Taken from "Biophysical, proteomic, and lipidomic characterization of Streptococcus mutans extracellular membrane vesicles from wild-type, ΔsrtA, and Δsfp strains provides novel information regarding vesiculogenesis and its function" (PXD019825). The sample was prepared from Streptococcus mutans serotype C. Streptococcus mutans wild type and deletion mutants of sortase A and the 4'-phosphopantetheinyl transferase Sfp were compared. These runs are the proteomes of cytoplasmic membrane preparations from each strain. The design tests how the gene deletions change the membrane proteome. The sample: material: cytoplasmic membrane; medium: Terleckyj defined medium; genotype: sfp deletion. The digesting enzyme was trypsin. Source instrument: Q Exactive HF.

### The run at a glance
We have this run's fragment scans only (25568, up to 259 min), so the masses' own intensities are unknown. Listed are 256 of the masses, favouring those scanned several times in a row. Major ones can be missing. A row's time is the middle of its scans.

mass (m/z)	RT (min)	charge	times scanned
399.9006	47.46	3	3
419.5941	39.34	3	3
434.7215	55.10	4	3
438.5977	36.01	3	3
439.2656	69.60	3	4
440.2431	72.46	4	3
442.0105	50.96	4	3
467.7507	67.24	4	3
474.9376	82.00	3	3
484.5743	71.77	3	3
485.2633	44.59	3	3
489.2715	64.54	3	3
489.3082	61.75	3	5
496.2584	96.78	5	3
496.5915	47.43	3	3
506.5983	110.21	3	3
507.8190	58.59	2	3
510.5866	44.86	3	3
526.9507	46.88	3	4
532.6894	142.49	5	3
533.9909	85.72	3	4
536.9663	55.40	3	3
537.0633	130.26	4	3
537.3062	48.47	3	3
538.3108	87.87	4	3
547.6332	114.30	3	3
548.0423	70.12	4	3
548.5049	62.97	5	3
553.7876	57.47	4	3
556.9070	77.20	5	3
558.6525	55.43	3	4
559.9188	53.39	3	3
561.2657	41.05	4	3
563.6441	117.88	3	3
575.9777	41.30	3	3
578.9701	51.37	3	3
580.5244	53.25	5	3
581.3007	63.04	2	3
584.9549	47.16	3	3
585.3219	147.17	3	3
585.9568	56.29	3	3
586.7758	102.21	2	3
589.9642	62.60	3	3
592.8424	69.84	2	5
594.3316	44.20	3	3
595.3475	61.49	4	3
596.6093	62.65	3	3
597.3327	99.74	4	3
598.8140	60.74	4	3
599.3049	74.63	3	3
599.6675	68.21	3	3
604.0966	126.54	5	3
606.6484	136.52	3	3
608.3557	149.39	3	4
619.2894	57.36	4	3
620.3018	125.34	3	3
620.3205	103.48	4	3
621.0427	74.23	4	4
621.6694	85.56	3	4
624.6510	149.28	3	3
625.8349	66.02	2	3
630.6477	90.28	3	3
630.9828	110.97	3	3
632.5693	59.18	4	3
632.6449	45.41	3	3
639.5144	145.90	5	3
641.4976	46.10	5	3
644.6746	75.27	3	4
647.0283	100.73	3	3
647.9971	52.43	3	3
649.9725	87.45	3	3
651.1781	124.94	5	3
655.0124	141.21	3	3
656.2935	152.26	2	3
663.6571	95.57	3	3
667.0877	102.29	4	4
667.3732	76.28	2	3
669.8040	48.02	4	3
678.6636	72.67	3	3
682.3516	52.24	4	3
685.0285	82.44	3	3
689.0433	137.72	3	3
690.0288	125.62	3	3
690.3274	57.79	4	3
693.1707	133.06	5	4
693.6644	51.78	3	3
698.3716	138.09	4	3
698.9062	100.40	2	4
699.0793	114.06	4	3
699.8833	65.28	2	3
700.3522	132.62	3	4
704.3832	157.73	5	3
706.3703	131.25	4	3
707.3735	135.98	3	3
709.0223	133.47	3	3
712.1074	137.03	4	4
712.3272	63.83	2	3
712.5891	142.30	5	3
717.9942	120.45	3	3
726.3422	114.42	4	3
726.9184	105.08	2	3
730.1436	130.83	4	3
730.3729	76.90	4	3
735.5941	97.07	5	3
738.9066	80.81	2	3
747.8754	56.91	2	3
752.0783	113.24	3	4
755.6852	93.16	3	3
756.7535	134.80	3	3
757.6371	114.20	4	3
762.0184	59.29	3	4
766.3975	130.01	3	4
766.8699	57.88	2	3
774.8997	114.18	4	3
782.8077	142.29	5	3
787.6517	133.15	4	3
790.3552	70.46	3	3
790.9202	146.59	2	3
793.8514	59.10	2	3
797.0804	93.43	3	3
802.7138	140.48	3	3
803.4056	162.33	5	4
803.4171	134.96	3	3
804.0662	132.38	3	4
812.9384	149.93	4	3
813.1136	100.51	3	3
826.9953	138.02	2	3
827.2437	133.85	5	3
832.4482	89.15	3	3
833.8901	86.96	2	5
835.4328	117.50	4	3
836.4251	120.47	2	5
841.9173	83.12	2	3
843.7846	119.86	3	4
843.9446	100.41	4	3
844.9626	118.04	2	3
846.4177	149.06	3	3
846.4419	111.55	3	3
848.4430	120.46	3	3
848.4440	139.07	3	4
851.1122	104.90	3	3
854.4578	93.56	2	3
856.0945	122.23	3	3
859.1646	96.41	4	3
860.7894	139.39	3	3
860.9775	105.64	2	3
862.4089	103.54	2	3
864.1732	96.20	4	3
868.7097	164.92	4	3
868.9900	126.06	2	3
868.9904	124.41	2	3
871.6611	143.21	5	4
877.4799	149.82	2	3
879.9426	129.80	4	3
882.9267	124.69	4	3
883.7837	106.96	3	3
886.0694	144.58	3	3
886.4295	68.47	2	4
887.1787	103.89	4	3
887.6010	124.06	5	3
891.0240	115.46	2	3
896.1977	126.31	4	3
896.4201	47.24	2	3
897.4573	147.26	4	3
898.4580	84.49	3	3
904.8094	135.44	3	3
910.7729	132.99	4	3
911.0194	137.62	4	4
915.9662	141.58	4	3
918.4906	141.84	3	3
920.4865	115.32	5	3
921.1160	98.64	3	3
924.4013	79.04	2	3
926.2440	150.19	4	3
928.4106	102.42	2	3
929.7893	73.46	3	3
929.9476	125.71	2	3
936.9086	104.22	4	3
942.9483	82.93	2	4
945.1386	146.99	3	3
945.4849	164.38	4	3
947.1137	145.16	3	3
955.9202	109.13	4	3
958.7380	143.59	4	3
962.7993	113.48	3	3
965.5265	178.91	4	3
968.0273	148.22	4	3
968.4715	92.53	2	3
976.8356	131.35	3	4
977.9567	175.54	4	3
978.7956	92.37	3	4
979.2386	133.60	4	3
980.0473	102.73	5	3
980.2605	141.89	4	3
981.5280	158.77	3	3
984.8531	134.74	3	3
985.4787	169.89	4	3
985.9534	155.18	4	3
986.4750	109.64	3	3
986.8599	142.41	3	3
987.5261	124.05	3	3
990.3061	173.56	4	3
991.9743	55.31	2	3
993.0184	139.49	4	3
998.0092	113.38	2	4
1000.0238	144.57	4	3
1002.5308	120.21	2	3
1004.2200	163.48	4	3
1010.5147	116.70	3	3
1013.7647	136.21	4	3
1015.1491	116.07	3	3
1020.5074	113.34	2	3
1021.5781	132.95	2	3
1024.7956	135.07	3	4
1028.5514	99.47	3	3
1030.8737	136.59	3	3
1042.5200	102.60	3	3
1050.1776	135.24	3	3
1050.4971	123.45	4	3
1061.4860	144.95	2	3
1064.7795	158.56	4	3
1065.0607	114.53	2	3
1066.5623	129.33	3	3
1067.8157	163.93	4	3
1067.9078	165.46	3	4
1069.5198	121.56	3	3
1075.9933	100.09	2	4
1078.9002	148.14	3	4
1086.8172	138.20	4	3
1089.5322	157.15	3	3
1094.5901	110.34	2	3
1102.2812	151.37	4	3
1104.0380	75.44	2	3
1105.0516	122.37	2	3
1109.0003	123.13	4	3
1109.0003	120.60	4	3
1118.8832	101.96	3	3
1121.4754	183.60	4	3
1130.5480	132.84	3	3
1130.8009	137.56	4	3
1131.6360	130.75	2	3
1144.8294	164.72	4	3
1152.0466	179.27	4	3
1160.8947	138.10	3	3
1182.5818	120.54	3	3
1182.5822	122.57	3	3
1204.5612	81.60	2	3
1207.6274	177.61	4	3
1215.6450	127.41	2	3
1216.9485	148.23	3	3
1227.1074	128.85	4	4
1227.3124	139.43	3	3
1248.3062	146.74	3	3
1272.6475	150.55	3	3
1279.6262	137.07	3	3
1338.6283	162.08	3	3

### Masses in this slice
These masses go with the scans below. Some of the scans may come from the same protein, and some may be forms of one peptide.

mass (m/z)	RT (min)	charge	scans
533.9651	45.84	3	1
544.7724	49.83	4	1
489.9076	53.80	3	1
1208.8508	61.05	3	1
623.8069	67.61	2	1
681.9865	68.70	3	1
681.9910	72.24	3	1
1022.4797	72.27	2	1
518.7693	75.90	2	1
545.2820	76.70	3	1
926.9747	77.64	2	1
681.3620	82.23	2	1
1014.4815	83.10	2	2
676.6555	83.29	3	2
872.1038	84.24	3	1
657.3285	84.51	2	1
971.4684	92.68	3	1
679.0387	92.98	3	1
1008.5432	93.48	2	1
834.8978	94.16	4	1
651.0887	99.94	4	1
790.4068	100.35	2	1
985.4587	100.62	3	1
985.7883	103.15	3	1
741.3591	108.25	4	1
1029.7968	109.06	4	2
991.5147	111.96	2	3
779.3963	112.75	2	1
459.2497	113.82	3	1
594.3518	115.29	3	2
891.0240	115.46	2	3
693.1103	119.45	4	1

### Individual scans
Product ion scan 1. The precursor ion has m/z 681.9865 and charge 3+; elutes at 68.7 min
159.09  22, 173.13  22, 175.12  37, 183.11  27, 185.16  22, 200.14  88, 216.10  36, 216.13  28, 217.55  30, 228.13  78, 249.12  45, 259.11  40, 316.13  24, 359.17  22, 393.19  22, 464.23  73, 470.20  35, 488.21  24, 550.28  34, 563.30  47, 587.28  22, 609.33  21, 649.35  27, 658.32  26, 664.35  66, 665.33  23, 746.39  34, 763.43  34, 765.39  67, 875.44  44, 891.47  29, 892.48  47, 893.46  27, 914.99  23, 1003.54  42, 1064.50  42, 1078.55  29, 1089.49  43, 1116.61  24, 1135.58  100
Labelled peaks:
mz,ion
175.12,y1
393.19,y3
464.23,y4
563.30,y5
664.35,y6
765.39,y7
893.46,y8
1064.50,y11
875.44,y8-H2O
259.11,b2-H2O
316.13,b3-H2O
488.21,b5-H2O
587.28,b6-H2O
249.12,a2
Best match: EFGATVIDM[+15.9949]GGGQTTVASMR
Confidence: good, 90%
Next best: -
Source protein: Cell division protein FtsA (ftsA, A0AAX1JZP4)

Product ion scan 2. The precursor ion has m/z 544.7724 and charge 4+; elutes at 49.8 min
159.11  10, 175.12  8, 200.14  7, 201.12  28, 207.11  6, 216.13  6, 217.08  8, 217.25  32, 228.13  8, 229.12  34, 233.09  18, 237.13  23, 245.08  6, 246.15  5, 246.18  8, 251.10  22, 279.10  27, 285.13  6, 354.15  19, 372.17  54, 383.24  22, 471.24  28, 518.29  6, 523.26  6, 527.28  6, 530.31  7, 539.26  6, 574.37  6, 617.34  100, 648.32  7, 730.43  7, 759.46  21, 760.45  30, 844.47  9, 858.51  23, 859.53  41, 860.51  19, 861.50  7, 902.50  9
Labelled peaks:
mz,ion
246.18,y2
383.24,y3
530.31,y4
617.34,y5
730.43,y6
844.47,y7
279.10,b2
251.10,a2
354.15,int. SFH-H2O
372.17,int. SFH
471.24,int. SFHV
Best match: YDENQEKPTLNNISFHVK
Confidence: good, 90%
Next best: -
Source protein: Energy-coupling factor transporter ATP-binding protein EcfA1 (ecfA1, Q8DRR9)

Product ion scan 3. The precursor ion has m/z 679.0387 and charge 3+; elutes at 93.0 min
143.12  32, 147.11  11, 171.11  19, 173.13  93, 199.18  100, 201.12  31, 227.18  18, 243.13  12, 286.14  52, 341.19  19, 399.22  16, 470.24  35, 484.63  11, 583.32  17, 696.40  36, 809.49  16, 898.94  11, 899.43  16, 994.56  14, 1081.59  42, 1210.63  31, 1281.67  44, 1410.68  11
Labelled peaks:
mz,ion
147.11,y1
341.19,y3
470.24,y4
583.32,y5
696.40,y6
809.49,y7
994.56,y9
1081.59,y10
1210.63,y11
1281.67,y12
227.18,b2
399.22,b4
199.18,a2
143.12,int. GL-CO
171.11,int. GL
243.13,int. LE
286.14,int. IDG
Best match: LIDGLLEAESGQILIEGHK
Confidence: firm, 99%
Next best: -
Source protein: Energy-coupling factor transporter ATP-binding protein EcfA1 (ecfA1, Q8DRR9)

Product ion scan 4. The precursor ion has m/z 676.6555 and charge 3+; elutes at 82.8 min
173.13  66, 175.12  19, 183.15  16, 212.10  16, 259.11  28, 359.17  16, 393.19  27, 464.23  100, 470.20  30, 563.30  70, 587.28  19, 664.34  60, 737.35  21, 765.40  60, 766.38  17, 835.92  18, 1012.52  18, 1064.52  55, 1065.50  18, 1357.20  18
Compared with scan 1, this peptide measures about 15.99 Da lighter. The peaks in common include scan 1's y1, y3, y4, y5, y6, y7 and y11.
Labelled peaks:
mz,ion
175.12,y1
393.19,y3
464.23,y4
563.30,y5
664.34,y6
765.40,y7
1064.52,y11
259.11,b2-H2O
587.28,b6-H2O
Best match: EFGATVIDMGGGQTTVASMR
Confidence: good, 90%
Next best: -
Source protein: Cell division protein FtsA (ftsA, A0AAX1JZP4)

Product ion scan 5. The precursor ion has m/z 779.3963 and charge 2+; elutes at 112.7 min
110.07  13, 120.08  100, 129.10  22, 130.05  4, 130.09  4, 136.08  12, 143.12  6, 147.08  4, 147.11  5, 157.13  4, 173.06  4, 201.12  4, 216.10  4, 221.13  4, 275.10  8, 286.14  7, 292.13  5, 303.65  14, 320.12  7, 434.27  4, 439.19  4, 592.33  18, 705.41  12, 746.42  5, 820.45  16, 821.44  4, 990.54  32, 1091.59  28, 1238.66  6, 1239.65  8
Labelled peaks:
mz,ion
147.11,y1
434.27,y4
592.33,y6
705.41,y7
820.45,y8
990.54,y10
1091.59,y11
1238.66,y12
173.06,b2
320.12,b3
129.10,y1-H2O
130.09,y1-NH3
292.13,a3
201.12,int. SI
286.14,int. GLD
120.08,imm. F
Best match: DGFFTGLDIGTSSIK
Confidence: firm, 99%
Next best: -
Source protein: Cell division protein FtsA (ftsA, A0AAX1JZP4)

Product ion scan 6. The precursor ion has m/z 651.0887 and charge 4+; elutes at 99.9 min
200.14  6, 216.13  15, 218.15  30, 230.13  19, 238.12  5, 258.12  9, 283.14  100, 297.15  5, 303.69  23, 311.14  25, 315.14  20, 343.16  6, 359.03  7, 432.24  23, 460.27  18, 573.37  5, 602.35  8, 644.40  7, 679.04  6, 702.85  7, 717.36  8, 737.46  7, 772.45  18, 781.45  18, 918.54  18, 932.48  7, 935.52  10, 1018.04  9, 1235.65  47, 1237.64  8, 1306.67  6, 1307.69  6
Labelled peaks:
mz,ion
218.15,y2
460.27,y4
573.37,y5
644.40,y6
781.45,y7
1235.65,y11
932.48,y18^2+
311.14,b2
200.14,y2-H2O
283.14,a2
216.13,int. SK
230.13,int. WA-CO
258.12,int. WA
315.14,int. WAG
343.16,int. GIGD
Best match: YFWAGIGDGISKAPEVEHAILEAK
Confidence: good, 90%
Next best: -
Source protein: Glycerol dehydrogenase (IGS65_001785, A0AAX1K409)

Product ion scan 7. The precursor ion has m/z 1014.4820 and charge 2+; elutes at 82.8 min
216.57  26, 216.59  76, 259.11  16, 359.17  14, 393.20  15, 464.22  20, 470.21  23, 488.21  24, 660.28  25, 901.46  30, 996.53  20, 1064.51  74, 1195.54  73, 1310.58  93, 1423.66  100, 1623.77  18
Labelled peaks:
mz,ion
464.22,y4
1064.51,y11
1195.54,y12
1310.58,y13
1423.66,y14
1623.77,y16
259.11,b2-H2O
488.21,b5-H2O
Best match: EFGATVIDMGGGQTTVASMR
Confidence: good, 90%
Next best: -
Source protein: Cell division protein FtsA (ftsA, A0AAX1JZP4)

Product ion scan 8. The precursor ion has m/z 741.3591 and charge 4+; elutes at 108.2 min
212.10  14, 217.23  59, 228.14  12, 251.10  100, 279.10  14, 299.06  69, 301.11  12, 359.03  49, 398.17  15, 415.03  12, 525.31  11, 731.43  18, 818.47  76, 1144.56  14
Labelled peaks:
mz,ion
731.43,y6
818.47,y7
279.10,b2
251.10,a2
212.10,int. PN
301.11,int. NGE
398.17,int. PNGE
Best match: DYPNGEPDWHYVKDLSDISEQTLLK
Confidence: tentative, 60%
Next best: -
Source protein: Aminoacyltransferase FemA (IGS65_004445, A0AAX1K4X7), if the peptide is right

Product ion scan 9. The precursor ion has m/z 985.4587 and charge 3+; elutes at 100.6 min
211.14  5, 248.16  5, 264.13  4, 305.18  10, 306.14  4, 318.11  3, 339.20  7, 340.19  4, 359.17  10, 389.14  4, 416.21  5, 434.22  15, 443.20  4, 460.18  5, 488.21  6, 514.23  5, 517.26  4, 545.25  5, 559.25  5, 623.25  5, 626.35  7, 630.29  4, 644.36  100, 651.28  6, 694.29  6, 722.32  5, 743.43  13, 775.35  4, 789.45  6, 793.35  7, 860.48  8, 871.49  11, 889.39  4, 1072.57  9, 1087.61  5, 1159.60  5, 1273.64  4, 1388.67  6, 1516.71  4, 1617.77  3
Labelled peaks:
mz,ion
248.16,y2
305.18,y3
434.22,y4
644.36,y6
743.43,y7
871.49,y9
1072.57,y11
1159.60,y12
1273.64,y13
1388.67,y14
1617.77,y16
488.21,b5
559.25,b6
722.32,b7
793.35,b8
416.21,y4-H2O
626.35,y6-H2O
775.35,b8-H2O
211.14,int. PI
306.14,int. AAY
318.11,int. GME
340.19,int. PIE
359.17,int. PFN
545.25,int. PFNW
Best match: VGMEAAYAPFNWTQDNSSNGAVPIEGTK
Confidence: firm, 99%
Next best: -
Source protein: ABC transporter substrate-binding protein/permease (IGS65_006610, A0AAX1K1S9)

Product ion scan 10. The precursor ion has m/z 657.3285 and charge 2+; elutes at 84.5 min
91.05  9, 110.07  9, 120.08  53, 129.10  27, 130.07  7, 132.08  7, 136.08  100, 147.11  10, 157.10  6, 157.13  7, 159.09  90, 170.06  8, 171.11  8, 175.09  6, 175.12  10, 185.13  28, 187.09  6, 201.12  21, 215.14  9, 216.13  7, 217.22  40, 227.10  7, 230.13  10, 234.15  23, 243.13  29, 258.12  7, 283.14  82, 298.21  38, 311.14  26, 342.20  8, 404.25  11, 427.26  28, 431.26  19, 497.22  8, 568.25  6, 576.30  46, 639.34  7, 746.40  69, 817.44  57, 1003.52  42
Labelled peaks:
mz,ion
147.11,y1
234.15,y2
404.25,y4
576.30,y6
746.40,y8
817.44,y9
1003.52,y10
311.14,b2
497.22,b3
568.25,b4
129.10,y1-H2O
216.13,y2-H2O
283.14,a2
171.11,int. GI
201.12,int. IS
230.13,int. WA-CO
258.12,int. WA
120.08,imm. F
136.08,imm. Y
159.09,imm. W
Best match: YFWAGIGDGISK
Confidence: firm, 99%
Next best: -
Source protein: Glycerol dehydrogenase (IGS65_001785, A0AAX1K409)

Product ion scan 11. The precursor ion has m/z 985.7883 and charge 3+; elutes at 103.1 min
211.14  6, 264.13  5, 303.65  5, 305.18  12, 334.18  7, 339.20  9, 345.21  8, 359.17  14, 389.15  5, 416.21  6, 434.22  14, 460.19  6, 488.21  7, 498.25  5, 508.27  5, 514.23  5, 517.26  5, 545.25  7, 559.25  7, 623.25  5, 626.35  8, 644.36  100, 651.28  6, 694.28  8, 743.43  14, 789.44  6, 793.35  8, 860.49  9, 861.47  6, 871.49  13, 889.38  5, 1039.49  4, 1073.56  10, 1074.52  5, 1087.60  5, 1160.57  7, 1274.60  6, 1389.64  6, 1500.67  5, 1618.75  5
Against scan 9, this peptide measures about 0.99 Da heavier. Shared peaks include that scan's b5, b6, b8, y3, y4, y6, y7 and y9. Moved by the same mass: scan 9's y11 to 1073.56, y14 to 1389.64, y16 to 1618.75.
Labelled peaks:
mz,ion
305.18,y3
434.22,y4
644.36,y6
743.43,y7
871.49,y9
1073.56,y11
1160.57,y12
1274.60,y13
1389.64,y14
1618.75,y16
488.21,b5
559.25,b6
793.35,b8
416.21,y4-H2O
626.35,y6-H2O
1500.67,y15-NH3
211.14,int. PI
359.17,int. PFN
389.15,int. GMEA
498.25,int. PIEGT
545.25,int. PFNW
Best match: VGMEAAYAPFNWTQDNSSN[+0.9840]GAVPIEGTK
Confidence: good, 85%
Next best: -
Source protein: ABC transporter substrate-binding protein/permease (IGS65_006610, A0AAX1K1S9)

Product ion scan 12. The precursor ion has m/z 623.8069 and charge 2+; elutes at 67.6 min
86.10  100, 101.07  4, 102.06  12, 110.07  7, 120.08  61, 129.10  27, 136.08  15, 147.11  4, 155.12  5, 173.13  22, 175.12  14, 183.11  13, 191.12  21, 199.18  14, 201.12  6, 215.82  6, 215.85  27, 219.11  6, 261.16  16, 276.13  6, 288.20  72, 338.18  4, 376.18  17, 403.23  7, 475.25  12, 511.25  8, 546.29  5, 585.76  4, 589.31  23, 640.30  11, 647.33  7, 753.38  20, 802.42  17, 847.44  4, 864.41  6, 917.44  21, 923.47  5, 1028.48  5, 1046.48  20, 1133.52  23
Labelled peaks:
mz,ion
175.12,y1
288.20,y2
403.23,y3
589.31,y4
802.42,y6
917.44,y7
1046.48,y8
1133.52,y9
201.12,b2
1028.48,y8-H2O
183.11,b2-H2O
640.30,b6-H2O
173.13,a2
86.10,imm. L/I
102.06,imm. E
Best match: LSEDNVWDIR
Confidence: firm, 99%
Next best: -
Source protein: Energy-coupling factor transporter ATP-binding protein EcfA1 (ecfA1, Q8DRR9)
Another precursor seems to contribute: LITVHMGNGVSLTAVDGGK, charge 3, m/z 623.67; its peaks: y1 147.11, y3 261.16, y4 376.18, y5 475.25, y7 647.33, b9 923.47

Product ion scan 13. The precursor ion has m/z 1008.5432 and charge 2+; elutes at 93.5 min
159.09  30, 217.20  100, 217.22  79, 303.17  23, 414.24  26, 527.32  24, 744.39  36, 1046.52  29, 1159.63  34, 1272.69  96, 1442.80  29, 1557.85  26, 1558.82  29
Labelled peaks:
mz,ion
1046.52,y10
1159.63,y11
1272.69,y12
1442.80,y14
1557.85,y15
744.39,b8
Best match: SSGVKDGIIIDIDTAAEAIK
Confidence: good, 90%
Next best: -
Source protein: Cell division protein FtsA (ftsA, A0AAX1JZP4)

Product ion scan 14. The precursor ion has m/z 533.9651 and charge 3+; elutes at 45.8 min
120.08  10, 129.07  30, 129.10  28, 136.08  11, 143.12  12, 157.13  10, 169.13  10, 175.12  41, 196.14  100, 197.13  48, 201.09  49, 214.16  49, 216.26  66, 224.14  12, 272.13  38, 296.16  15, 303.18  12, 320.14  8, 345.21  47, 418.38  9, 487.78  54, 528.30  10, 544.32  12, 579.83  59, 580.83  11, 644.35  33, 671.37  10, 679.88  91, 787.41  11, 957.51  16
Labelled peaks:
mz,ion
175.12,y1
345.21,y6^2+
487.78,y9^2+
544.32,y10^2+
579.83,y11^2+
644.35,y12^2+
679.88,y13^2+
787.41,y7-NH3
957.51,y9-NH3
671.37,y13-NH3^2+
224.14,b2-H2O
296.16,b3-NH3
214.16,a2
201.09,int. AE
272.13,int. AEA
Best match: QIAEAIGIDSATVRR
Confidence: firm, 99%
Next best: -
Source protein: Redox-sensing transcriptional repressor Rex (rex, Q8DU91)

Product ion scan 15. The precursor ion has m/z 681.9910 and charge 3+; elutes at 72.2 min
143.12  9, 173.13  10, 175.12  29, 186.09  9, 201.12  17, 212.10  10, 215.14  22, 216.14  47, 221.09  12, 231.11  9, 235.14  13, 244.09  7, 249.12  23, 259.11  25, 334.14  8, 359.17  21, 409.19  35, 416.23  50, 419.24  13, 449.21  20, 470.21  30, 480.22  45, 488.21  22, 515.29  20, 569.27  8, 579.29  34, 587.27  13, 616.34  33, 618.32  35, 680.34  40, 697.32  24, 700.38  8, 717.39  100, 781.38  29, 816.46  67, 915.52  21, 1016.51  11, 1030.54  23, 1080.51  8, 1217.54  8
Relative to scan 4, the neutral mass is about 16.01 Da heavier. The peaks in common include scan 4's y1. Moved by the same mass: scan 4's y4 to 480.22, y5 to 579.29, y6 to 680.34, y7 to 781.38, y11 to 1080.51.
Labelled peaks:
mz,ion
175.12,y1
409.19,y3
480.22,y4
579.29,y5
680.34,y6
781.38,y7
1080.51,y11
334.14,b3
416.23,y4-CH4SO
515.29,y5-CH4SO
616.34,y6-CH4SO
717.39,y7-CH4SO
1016.51,y11-CH4SO
259.11,b2-H2O
488.21,b5-H2O
587.27,b6-H2O
700.38,b7-H2O
249.12,a2
Best match: EFGATVIDMGGGQTTVASM[+15.9949]R
Confidence: good, 90%
Next best: -
Source protein: Cell division protein FtsA (ftsA, A0AAX1JZP4)

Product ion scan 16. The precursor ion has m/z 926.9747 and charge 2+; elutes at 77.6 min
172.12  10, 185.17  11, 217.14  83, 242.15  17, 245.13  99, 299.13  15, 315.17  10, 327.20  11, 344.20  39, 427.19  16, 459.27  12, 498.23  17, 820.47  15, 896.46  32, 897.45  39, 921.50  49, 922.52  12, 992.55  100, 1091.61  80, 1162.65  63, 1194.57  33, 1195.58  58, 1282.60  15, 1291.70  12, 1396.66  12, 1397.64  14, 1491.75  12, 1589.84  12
Labelled peaks:
mz,ion
459.27,y4
820.47,y7
921.50,y8
992.55,y9
1091.61,y10
1162.65,y11
242.15,int. AVA
299.13,int. PSN
427.19,int. PSNQ
498.23,int. PSNQA
Best match: YTPSNQAVATFTLAVNR
Confidence: good, 90%
Next best: -
Source protein: Single-stranded DNA-binding protein (ssb, Q8DSD8)

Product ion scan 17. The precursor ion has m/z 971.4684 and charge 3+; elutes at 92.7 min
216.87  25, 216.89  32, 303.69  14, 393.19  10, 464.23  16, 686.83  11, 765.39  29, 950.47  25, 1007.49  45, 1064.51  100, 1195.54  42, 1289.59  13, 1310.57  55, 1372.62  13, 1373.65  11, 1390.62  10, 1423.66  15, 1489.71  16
Against scan 7, this peptide measures about 884.43 Da heavier. Recurring here: that scan's y4, y11, y12, y13 and y14.
Labelled peaks:
mz,ion
393.19,y3
464.23,y4
765.39,y7
950.47,y9
1007.49,y10
1064.51,y11
1195.54,y12
1310.57,y13
1423.66,y14
1289.59,b12
1489.71,b14
1372.62,b13-H2O
1373.65,b13-NH3
686.83,b13-H2O^2+
Best match: SVLNEGEREFGATVIDMGGGQTTVASMR
Confidence: good, 90%
Next best: -
Source protein: Cell division protein FtsA (ftsA, A0AAX1JZP4)

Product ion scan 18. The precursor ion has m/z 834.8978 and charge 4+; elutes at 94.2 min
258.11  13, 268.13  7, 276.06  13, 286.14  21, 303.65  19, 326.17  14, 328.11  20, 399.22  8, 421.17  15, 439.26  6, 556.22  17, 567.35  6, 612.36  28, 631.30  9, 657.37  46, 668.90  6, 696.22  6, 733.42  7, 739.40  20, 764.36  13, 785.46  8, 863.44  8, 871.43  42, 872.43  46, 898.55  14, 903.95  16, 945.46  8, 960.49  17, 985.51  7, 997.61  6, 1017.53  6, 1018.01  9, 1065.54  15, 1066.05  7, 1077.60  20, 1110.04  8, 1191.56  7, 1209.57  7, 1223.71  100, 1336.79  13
Labelled peaks:
mz,ion
657.37,y5
785.46,y6
898.55,y7
997.61,y8
1223.71,y10
612.36,y10^2+
1336.79,y11
668.90,y11^2+
733.42,y12^2+
286.14,b3-H2O
399.22,b4-H2O
326.17,int. PEV
421.17,int. YQE
439.26,int. IPEV
567.35,int. PEVLK
Best match: TTTIMASYSYGEDC[+57.0215]YQEIPEVLKPYHIK
Confidence: good, 90%
Next best: -
Source protein: Glycerol dehydrogenase (IGS65_001785, A0AAX1K409)

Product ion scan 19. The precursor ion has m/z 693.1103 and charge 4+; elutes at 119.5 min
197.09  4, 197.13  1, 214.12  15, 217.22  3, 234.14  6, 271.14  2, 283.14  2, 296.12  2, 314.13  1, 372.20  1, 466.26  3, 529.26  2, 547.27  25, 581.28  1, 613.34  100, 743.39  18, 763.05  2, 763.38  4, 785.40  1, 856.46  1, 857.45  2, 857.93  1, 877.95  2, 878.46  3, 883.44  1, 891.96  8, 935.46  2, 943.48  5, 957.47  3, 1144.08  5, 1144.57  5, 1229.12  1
Labelled peaks:
mz,ion
234.14,y2
547.27,y5
743.39,y7
372.20,y7^2+
1144.08,y21^2+
1229.12,y23^2+
214.12,b2
529.26,y5-H2O
197.09,b2-NH3
271.14,int. NVG
283.14,int. PAN
296.12,int. PSE-H2O
314.13,int. PSE
Best match: VNVGLPANLLQIEPTQGMIPVPSESK, carrying a calcium ion in place of two protons (+37.947 Da) at an undetermined site
Confidence: tentative, 40%
Next best: -
Source protein: Cell division protein FtsA (ftsA, A0AAX1JZP4), if the peptide is right

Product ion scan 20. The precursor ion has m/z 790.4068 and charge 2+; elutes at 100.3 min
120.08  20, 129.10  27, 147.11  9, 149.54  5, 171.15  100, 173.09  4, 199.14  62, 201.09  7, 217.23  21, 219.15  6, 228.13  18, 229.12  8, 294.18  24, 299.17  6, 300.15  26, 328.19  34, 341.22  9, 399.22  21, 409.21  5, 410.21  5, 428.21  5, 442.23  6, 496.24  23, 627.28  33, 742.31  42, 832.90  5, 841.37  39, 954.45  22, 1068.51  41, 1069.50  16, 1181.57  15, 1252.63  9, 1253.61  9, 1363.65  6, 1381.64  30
Labelled peaks:
mz,ion
147.11,y1
294.18,y2
409.21,y3
496.24,y4
627.28,y5
742.31,y6
841.37,y7
954.45,y8
1068.51,y9
1181.57,y10
1252.63,y11
1381.64,y12
199.14,b2
328.19,b3
399.22,b4
129.10,y1-H2O
1363.65,y12-H2O
171.15,a2
173.09,int. EA-CO
201.09,int. EA
228.13,int. LN
229.12,int. VE
299.17,int. ALN
300.15,int. VEA
341.22,int. LNL
428.21,int. EALN
442.23,int. NLVD
120.08,imm. F
Best match: VVEALNLVDMSDFK
Confidence: firm, 99%
Next best: -
Source protein: Energy-coupling factor transporter ATP-binding protein EcfA1 (ecfA1, Q8DRR9)

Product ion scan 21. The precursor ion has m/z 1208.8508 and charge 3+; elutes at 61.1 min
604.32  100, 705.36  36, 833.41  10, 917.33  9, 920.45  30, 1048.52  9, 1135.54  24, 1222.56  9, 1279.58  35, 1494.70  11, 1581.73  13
Labelled peaks:
mz,ion
604.32,y5
705.36,y6
920.45,y8
1048.52,y9
1135.54,y10
1222.56,y11
1279.58,y12
1494.70,y14
1581.73,y15
Best match: EGQSNSYNAGGNNNFGGNNFSSQGSSQSQTPNFAR
Confidence: good, 90%
Next best: -
Source protein: Single-stranded DNA-binding protein (ssb, Q8DSD8)

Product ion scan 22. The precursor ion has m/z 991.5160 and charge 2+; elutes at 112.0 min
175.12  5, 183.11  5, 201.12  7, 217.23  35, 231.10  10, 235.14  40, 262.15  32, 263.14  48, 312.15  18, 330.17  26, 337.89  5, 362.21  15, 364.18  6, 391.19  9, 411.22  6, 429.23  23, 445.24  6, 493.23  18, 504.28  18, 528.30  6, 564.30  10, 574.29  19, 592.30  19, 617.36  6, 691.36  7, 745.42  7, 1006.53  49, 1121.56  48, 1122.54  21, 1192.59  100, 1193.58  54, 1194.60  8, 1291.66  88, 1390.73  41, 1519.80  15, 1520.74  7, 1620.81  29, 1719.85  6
Labelled peaks:
mz,ion
175.12,y1
262.15,y2
391.19,y3
504.28,y4
617.36,y5
745.42,y6
1006.53,y8
1121.56,y9
1192.59,y10
1291.66,y11
1390.73,y12
1519.80,y13
1620.81,y14
263.14,b2
362.21,b3
592.30,b5
691.36,b6
445.24,b4-H2O
574.29,b5-H2O
235.14,a2
564.30,a5
183.11,int. VT-H2O
201.12,int. VT
231.10,int. TE
312.15,int. VTE-H2O
330.17,int. VTE
364.18,int. YVT
429.23,int. VTEV
493.23,int. YVTE
Best match: VYVTEVVADNFQILESR
Confidence: firm, 99%
Next best: -
Source protein: Single-stranded DNA-binding protein (ssb, Q8DSD8)

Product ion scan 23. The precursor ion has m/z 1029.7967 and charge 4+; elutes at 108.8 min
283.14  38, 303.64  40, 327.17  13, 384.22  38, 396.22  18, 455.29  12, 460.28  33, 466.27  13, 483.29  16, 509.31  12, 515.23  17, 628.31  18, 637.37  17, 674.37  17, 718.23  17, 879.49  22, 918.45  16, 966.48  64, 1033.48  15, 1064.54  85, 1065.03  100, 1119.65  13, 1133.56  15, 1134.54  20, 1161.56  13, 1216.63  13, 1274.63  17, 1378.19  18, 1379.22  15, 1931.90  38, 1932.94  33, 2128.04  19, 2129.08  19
Labelled peaks:
mz,ion
460.28,y4
674.37,y6
918.45,y8
1033.48,y9
1161.56,y10
1274.63,y11
966.48,y17^2+
2128.04,y19
1064.54,y19^2+
1378.19,y25^2+
483.29,b5
1119.65,b11
466.27,b5-NH3
455.29,a5
283.14,int. PAN
327.17,int. PTQ
384.22,int. NVGL
396.22,int. LPAN
515.23,int. PTQGM
628.31,int. PTQGMI
Best match: VNVGLPANLLQIEPTQGMIPVPSESKEIKDEDVDSVVR
Confidence: good, 90%
Next best: -
Source protein: Cell division protein FtsA (ftsA, A0AAX1JZP4)

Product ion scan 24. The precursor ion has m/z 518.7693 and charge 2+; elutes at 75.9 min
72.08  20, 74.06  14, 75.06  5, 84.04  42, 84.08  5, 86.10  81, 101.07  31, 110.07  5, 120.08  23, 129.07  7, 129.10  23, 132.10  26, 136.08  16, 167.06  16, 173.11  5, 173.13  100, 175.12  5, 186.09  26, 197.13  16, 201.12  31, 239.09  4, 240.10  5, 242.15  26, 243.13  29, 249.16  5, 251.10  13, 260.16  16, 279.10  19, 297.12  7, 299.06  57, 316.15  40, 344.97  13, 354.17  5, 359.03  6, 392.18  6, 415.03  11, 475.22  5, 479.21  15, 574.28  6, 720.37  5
Labelled peaks:
mz,ion
132.10,y1
260.16,y2
201.12,b2
316.15,b3
479.21,b4
242.15,y2-H2O
243.13,y2-NH3
574.28,b5-H2O
74.06,a1
173.13,a2
186.09,int. GQ
251.10,int. DY-CO
279.10,int. DY
392.18,int. DYL
72.08,imm. V
84.04,imm. Q-NH3
86.10,imm. L/I
101.07,imm. Q
136.08,imm. Y
Best match: TVDYLGQQL
Confidence: firm, 99%
Next best: -
Source protein: Glycerol dehydrogenase (IGS65_001785, A0AAX1K409)

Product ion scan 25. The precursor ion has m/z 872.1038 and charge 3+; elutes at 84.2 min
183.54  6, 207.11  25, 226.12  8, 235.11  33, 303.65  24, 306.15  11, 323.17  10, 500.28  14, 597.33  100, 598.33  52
Labelled peaks:
mz,ion
500.28,y4
597.33,y5
235.11,b2
306.15,b3
207.11,a2
226.12,int. QP
323.17,int. PPQ
Best match: SFAQPQESTTLESQLEQLPPQQK
Confidence: tentative, 60%
Next best: -
Source protein: Cell division protein FtsA (ftsA, A0AAX1JZP4), if the peptide is right

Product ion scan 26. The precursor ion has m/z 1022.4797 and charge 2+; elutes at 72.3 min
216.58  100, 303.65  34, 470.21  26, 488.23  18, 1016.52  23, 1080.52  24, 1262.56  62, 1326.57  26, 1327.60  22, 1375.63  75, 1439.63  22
Labelled peaks:
mz,ion
1080.52,y11
1326.57,y13
1016.52,y11-CH4SO
Best match: EFGATVIDMGGGQTTVASM[+15.9949]R
Confidence: tentative, 55%
Next best: -
Source protein: Cell division protein FtsA (ftsA, A0AAX1JZP4), if the peptide is right

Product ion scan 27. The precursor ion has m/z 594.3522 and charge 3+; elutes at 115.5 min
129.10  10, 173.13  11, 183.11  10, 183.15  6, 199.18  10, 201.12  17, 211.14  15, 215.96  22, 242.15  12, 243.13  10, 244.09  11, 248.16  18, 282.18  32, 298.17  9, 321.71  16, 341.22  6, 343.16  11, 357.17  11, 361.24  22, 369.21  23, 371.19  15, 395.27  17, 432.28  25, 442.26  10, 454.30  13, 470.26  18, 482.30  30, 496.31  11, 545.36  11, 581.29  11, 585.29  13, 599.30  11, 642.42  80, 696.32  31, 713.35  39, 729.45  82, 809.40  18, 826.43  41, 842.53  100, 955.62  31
Labelled peaks:
mz,ion
248.16,y2
361.24,y3
432.28,y4
545.36,y5
642.42,y6
321.71,y6^2+
729.45,y7
842.53,y8
955.62,y9
242.15,b3
371.19,b4
470.26,b5
599.30,b6
713.35,b7
826.43,b8
129.10,y1-H2O
581.29,b6-H2O
696.32,b7-NH3
809.40,b8-NH3
442.26,a5
173.13,int. IS-CO
183.11,int. IS-H2O
183.15,int. PL-CO
201.12,int. IS
211.14,int. PL
243.13,int. IE
244.09,int. EN
282.18,int. PLA
298.17,int. ISP
341.22,int. NII
343.16,int. VEN
357.17,int. ENI
369.21,int. SPLA
395.27,int. PLAL
454.30,int. NIII
496.31,int. PLALT
Best match: AGIEVENIIISPLALTK
Confidence: firm, 99%
Next best: -
Source protein: Cell division protein FtsA (ftsA, A0AAX1JZP4)

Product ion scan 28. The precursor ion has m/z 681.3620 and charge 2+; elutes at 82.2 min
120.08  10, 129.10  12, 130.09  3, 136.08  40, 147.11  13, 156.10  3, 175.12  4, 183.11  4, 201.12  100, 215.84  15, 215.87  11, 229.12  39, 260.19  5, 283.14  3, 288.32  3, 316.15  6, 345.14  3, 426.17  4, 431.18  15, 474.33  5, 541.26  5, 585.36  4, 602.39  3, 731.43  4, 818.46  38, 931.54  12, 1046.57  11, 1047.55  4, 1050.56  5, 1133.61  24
Labelled peaks:
mz,ion
147.11,y1
260.19,y2
474.33,y4
602.39,y5
731.43,y6
818.46,y7
931.54,y8
1046.57,y9
1133.61,y10
229.12,b2
316.15,b3
431.18,b4
129.10,y1-H2O
130.09,y1-NH3
585.36,y5-NH3
201.12,a2
345.14,int. SEQ
Best match: DLSDISEQTLLK
Confidence: firm, 99%
Next best: -
Source protein: Aminoacyltransferase FemA (IGS65_004445, A0AAX1K4X7)

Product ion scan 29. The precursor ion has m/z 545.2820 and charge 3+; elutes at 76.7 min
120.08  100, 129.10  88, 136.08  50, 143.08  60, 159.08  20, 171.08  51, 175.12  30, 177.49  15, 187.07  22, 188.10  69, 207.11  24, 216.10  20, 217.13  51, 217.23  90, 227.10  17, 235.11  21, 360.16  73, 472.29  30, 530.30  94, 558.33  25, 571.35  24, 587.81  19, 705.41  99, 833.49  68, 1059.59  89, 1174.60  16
Labelled peaks:
mz,ion
175.12,y1
558.33,y5
705.41,y6
833.49,y7
1059.59,y9
530.30,y9^2+
1174.60,y10
587.81,y10^2+
216.10,b2
188.10,a2
227.10,int. PE
360.16,int. PFD
120.08,imm. F
Best match: NTPFDPEKFAQAIR
Confidence: firm, 99%
Next best: -
Source protein: Glycerol dehydrogenase (IGS65_001785, A0AAX1K409)

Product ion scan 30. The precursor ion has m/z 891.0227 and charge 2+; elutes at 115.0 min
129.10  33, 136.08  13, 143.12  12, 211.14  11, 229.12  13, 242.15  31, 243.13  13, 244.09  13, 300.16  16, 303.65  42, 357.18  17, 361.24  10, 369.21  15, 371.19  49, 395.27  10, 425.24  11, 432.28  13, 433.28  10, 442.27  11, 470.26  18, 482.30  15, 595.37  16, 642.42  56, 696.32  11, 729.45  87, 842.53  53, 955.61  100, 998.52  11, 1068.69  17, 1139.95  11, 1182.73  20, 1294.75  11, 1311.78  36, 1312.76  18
Same neutral mass as scan 27, in a different charge state. Recurring here: that scan's b4, b5, y3, y4, y6, y7, y8 and y9.
Labelled peaks:
mz,ion
361.24,y3
432.28,y4
642.42,y6
729.45,y7
842.53,y8
955.61,y9
1068.69,y10
1182.73,y11
1311.78,y12
242.15,b3
371.19,b4
470.26,b5
129.10,y1-H2O
1294.75,y12-NH3
696.32,b7-NH3
442.27,a5
211.14,int. PL
229.12,int. EV
243.13,int. IE
244.09,int. EN
300.16,int. GIE
357.18,int. ENI
369.21,int. SPLA
Best match: AGIEVENIIISPLALTK
Confidence: firm, 99%
Next best: -
Source protein: Cell division protein FtsA (ftsA, A0AAX1JZP4)

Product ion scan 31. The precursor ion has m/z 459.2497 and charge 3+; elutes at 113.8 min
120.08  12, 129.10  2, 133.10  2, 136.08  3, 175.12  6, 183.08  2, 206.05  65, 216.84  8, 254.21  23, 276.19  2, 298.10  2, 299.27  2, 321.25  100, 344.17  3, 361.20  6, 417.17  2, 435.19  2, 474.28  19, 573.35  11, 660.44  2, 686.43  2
Labelled peaks:
mz,ion
175.12,y1
361.20,y2
474.28,y3
573.35,y4
686.43,y5
344.17,y2-NH3
183.08,b2-H2O
298.10,b3-H2O
120.08,imm. F
Best match: EADFINIVIWR
Confidence: firm, 99%
Next best: -
Source protein: Single-stranded DNA-binding protein (ssb, Q8DSD8)

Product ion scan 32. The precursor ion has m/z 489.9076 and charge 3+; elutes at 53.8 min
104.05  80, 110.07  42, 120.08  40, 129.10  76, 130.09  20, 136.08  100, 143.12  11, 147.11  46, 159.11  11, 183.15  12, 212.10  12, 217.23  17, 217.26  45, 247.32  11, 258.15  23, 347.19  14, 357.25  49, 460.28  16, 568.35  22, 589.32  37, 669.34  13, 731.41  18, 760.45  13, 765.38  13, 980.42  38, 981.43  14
Labelled peaks:
mz,ion
147.11,y1
357.25,y3
568.35,y5
731.41,y6
129.10,y1-H2O
130.09,y1-NH3
212.10,int. PN
104.05,imm. M
110.07,imm. H
120.08,imm. F
136.08,imm. Y
Best match: MGTFHYYPNPLK
Confidence: good, 90%
Next best: -
Source protein: Aminoacyltransferase FemA (IGS65_004445, A0AAX1K4X7)

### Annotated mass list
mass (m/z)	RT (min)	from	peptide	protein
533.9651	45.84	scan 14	QIAEAIGIDSATVRR	rex
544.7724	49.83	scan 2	YDENQEKPTLNNISFHVK	ecfA1
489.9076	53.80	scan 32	MGTFHYYPNPLK	Aminoacyltransferase FemA (A0AAX1K4X7)
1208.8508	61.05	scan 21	EGQSNSYNAGGNNNFGGNNFSSQGSSQSQTPNFAR	ssb
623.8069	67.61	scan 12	LSEDNVWDIR	ecfA1
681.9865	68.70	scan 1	EFGATVIDM[+15.9949]GGGQTTVASMR	ftsA
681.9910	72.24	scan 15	EFGATVIDMGGGQTTVASM[+15.9949]R	ftsA
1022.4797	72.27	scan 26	EFGATVIDMGGGQTTVASM[+15.9949]R (uncertain)	ftsA, if the peptide is right
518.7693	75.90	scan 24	TVDYLGQQL	Glycerol dehydrogenase (A0AAX1K409)
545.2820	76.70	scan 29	NTPFDPEKFAQAIR	Glycerol dehydrogenase (A0AAX1K409)
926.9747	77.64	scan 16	YTPSNQAVATFTLAVNR	ssb
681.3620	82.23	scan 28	DLSDISEQTLLK	Aminoacyltransferase FemA (A0AAX1K4X7)
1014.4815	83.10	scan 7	EFGATVIDMGGGQTTVASMR	ftsA
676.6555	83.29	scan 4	EFGATVIDMGGGQTTVASMR	ftsA
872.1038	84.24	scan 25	SFAQPQESTTLESQLEQLPPQQK (uncertain)	ftsA, if the peptide is right
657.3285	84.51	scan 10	YFWAGIGDGISK	Glycerol dehydrogenase (A0AAX1K409)
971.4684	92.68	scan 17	SVLNEGEREFGATVIDMGGGQTTVASMR	ftsA
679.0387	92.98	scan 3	LIDGLLEAESGQILIEGHK	ecfA1
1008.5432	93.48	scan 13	SSGVKDGIIIDIDTAAEAIK	ftsA
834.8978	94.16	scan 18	TTTIMASYSYGEDC[+57.0215]YQEIPEVLKPYHIK	Glycerol dehydrogenase (A0AAX1K409)
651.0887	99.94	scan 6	YFWAGIGDGISKAPEVEHAILEAK	Glycerol dehydrogenase (A0AAX1K409)
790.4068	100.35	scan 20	VVEALNLVDMSDFK	ecfA1
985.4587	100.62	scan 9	VGMEAAYAPFNWTQDNSSNGAVPIEGTK	ABC transporter substrate-binding protein/permease (A0AAX1K1S9)
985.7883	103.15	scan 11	VGMEAAYAPFNWTQDNSSN[+0.9840]GAVPIEGTK	ABC transporter substrate-binding protein/permease (A0AAX1K1S9)
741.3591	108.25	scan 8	DYPNGEPDWHYVKDLSDISEQTLLK (uncertain)	Aminoacyltransferase FemA (A0AAX1K4X7), if the peptide is right
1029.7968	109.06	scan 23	VNVGLPANLLQIEPTQGMIPVPSESKEIKDEDVDSVVR	ftsA
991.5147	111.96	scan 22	VYVTEVVADNFQILESR	ssb
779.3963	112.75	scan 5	DGFFTGLDIGTSSIK	ftsA
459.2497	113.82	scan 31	EADFINIVIWR	ssb
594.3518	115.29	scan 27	AGIEVENIIISPLALTK	ftsA
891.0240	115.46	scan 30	AGIEVENIIISPLALTK	ftsA
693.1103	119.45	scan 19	VNVGLPANLLQIEPTQGMIPVPSESK plus a calcium ion in place of two protons (+37.947 Da), site not determined (only a guess)	ftsA, if the peptide is right

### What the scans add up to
- Scans 1, 4, 5, 7, 13, 15, 17, 23, 27 and 30: 6 peptides of Cell division protein FtsA (ftsA, A0AAX1JZP4). These scans cover residues 4-18, 39-58, 75-112 and 176-220 of its 453 residues. Scans 19, 25 and 26 may belong here too.
- Scans 2, 3, 12 and 20: 4 peptides of Energy-coupling factor transporter ATP-binding protein EcfA1 (ecfA1, Q8DRR9). These scans cover residues 15-32, 53-81 and 122-135 of its 280 residues.
- Scans 6, 10, 18, 24 and 29: 5 peptides of Glycerol dehydrogenase (IGS65_001785, A0AAX1K409). These scans cover residues 2-29, 163-186 and 341-363 of its 363 residues.
- Scans 16, 21, 22 and 31: 4 peptides of Single-stranded DNA-binding protein (ssb, Q8DSD8). These scans cover residues 19-35, 45-55, 90-106 and 110-144 of its 164 residues.
- Scans 28 and 32: 2 peptides of Aminoacyltransferase FemA (IGS65_004445, A0AAX1K4X7). These scans cover residues 156-167 and 386-397 of its 410 residues. Scan 8 may belong here too.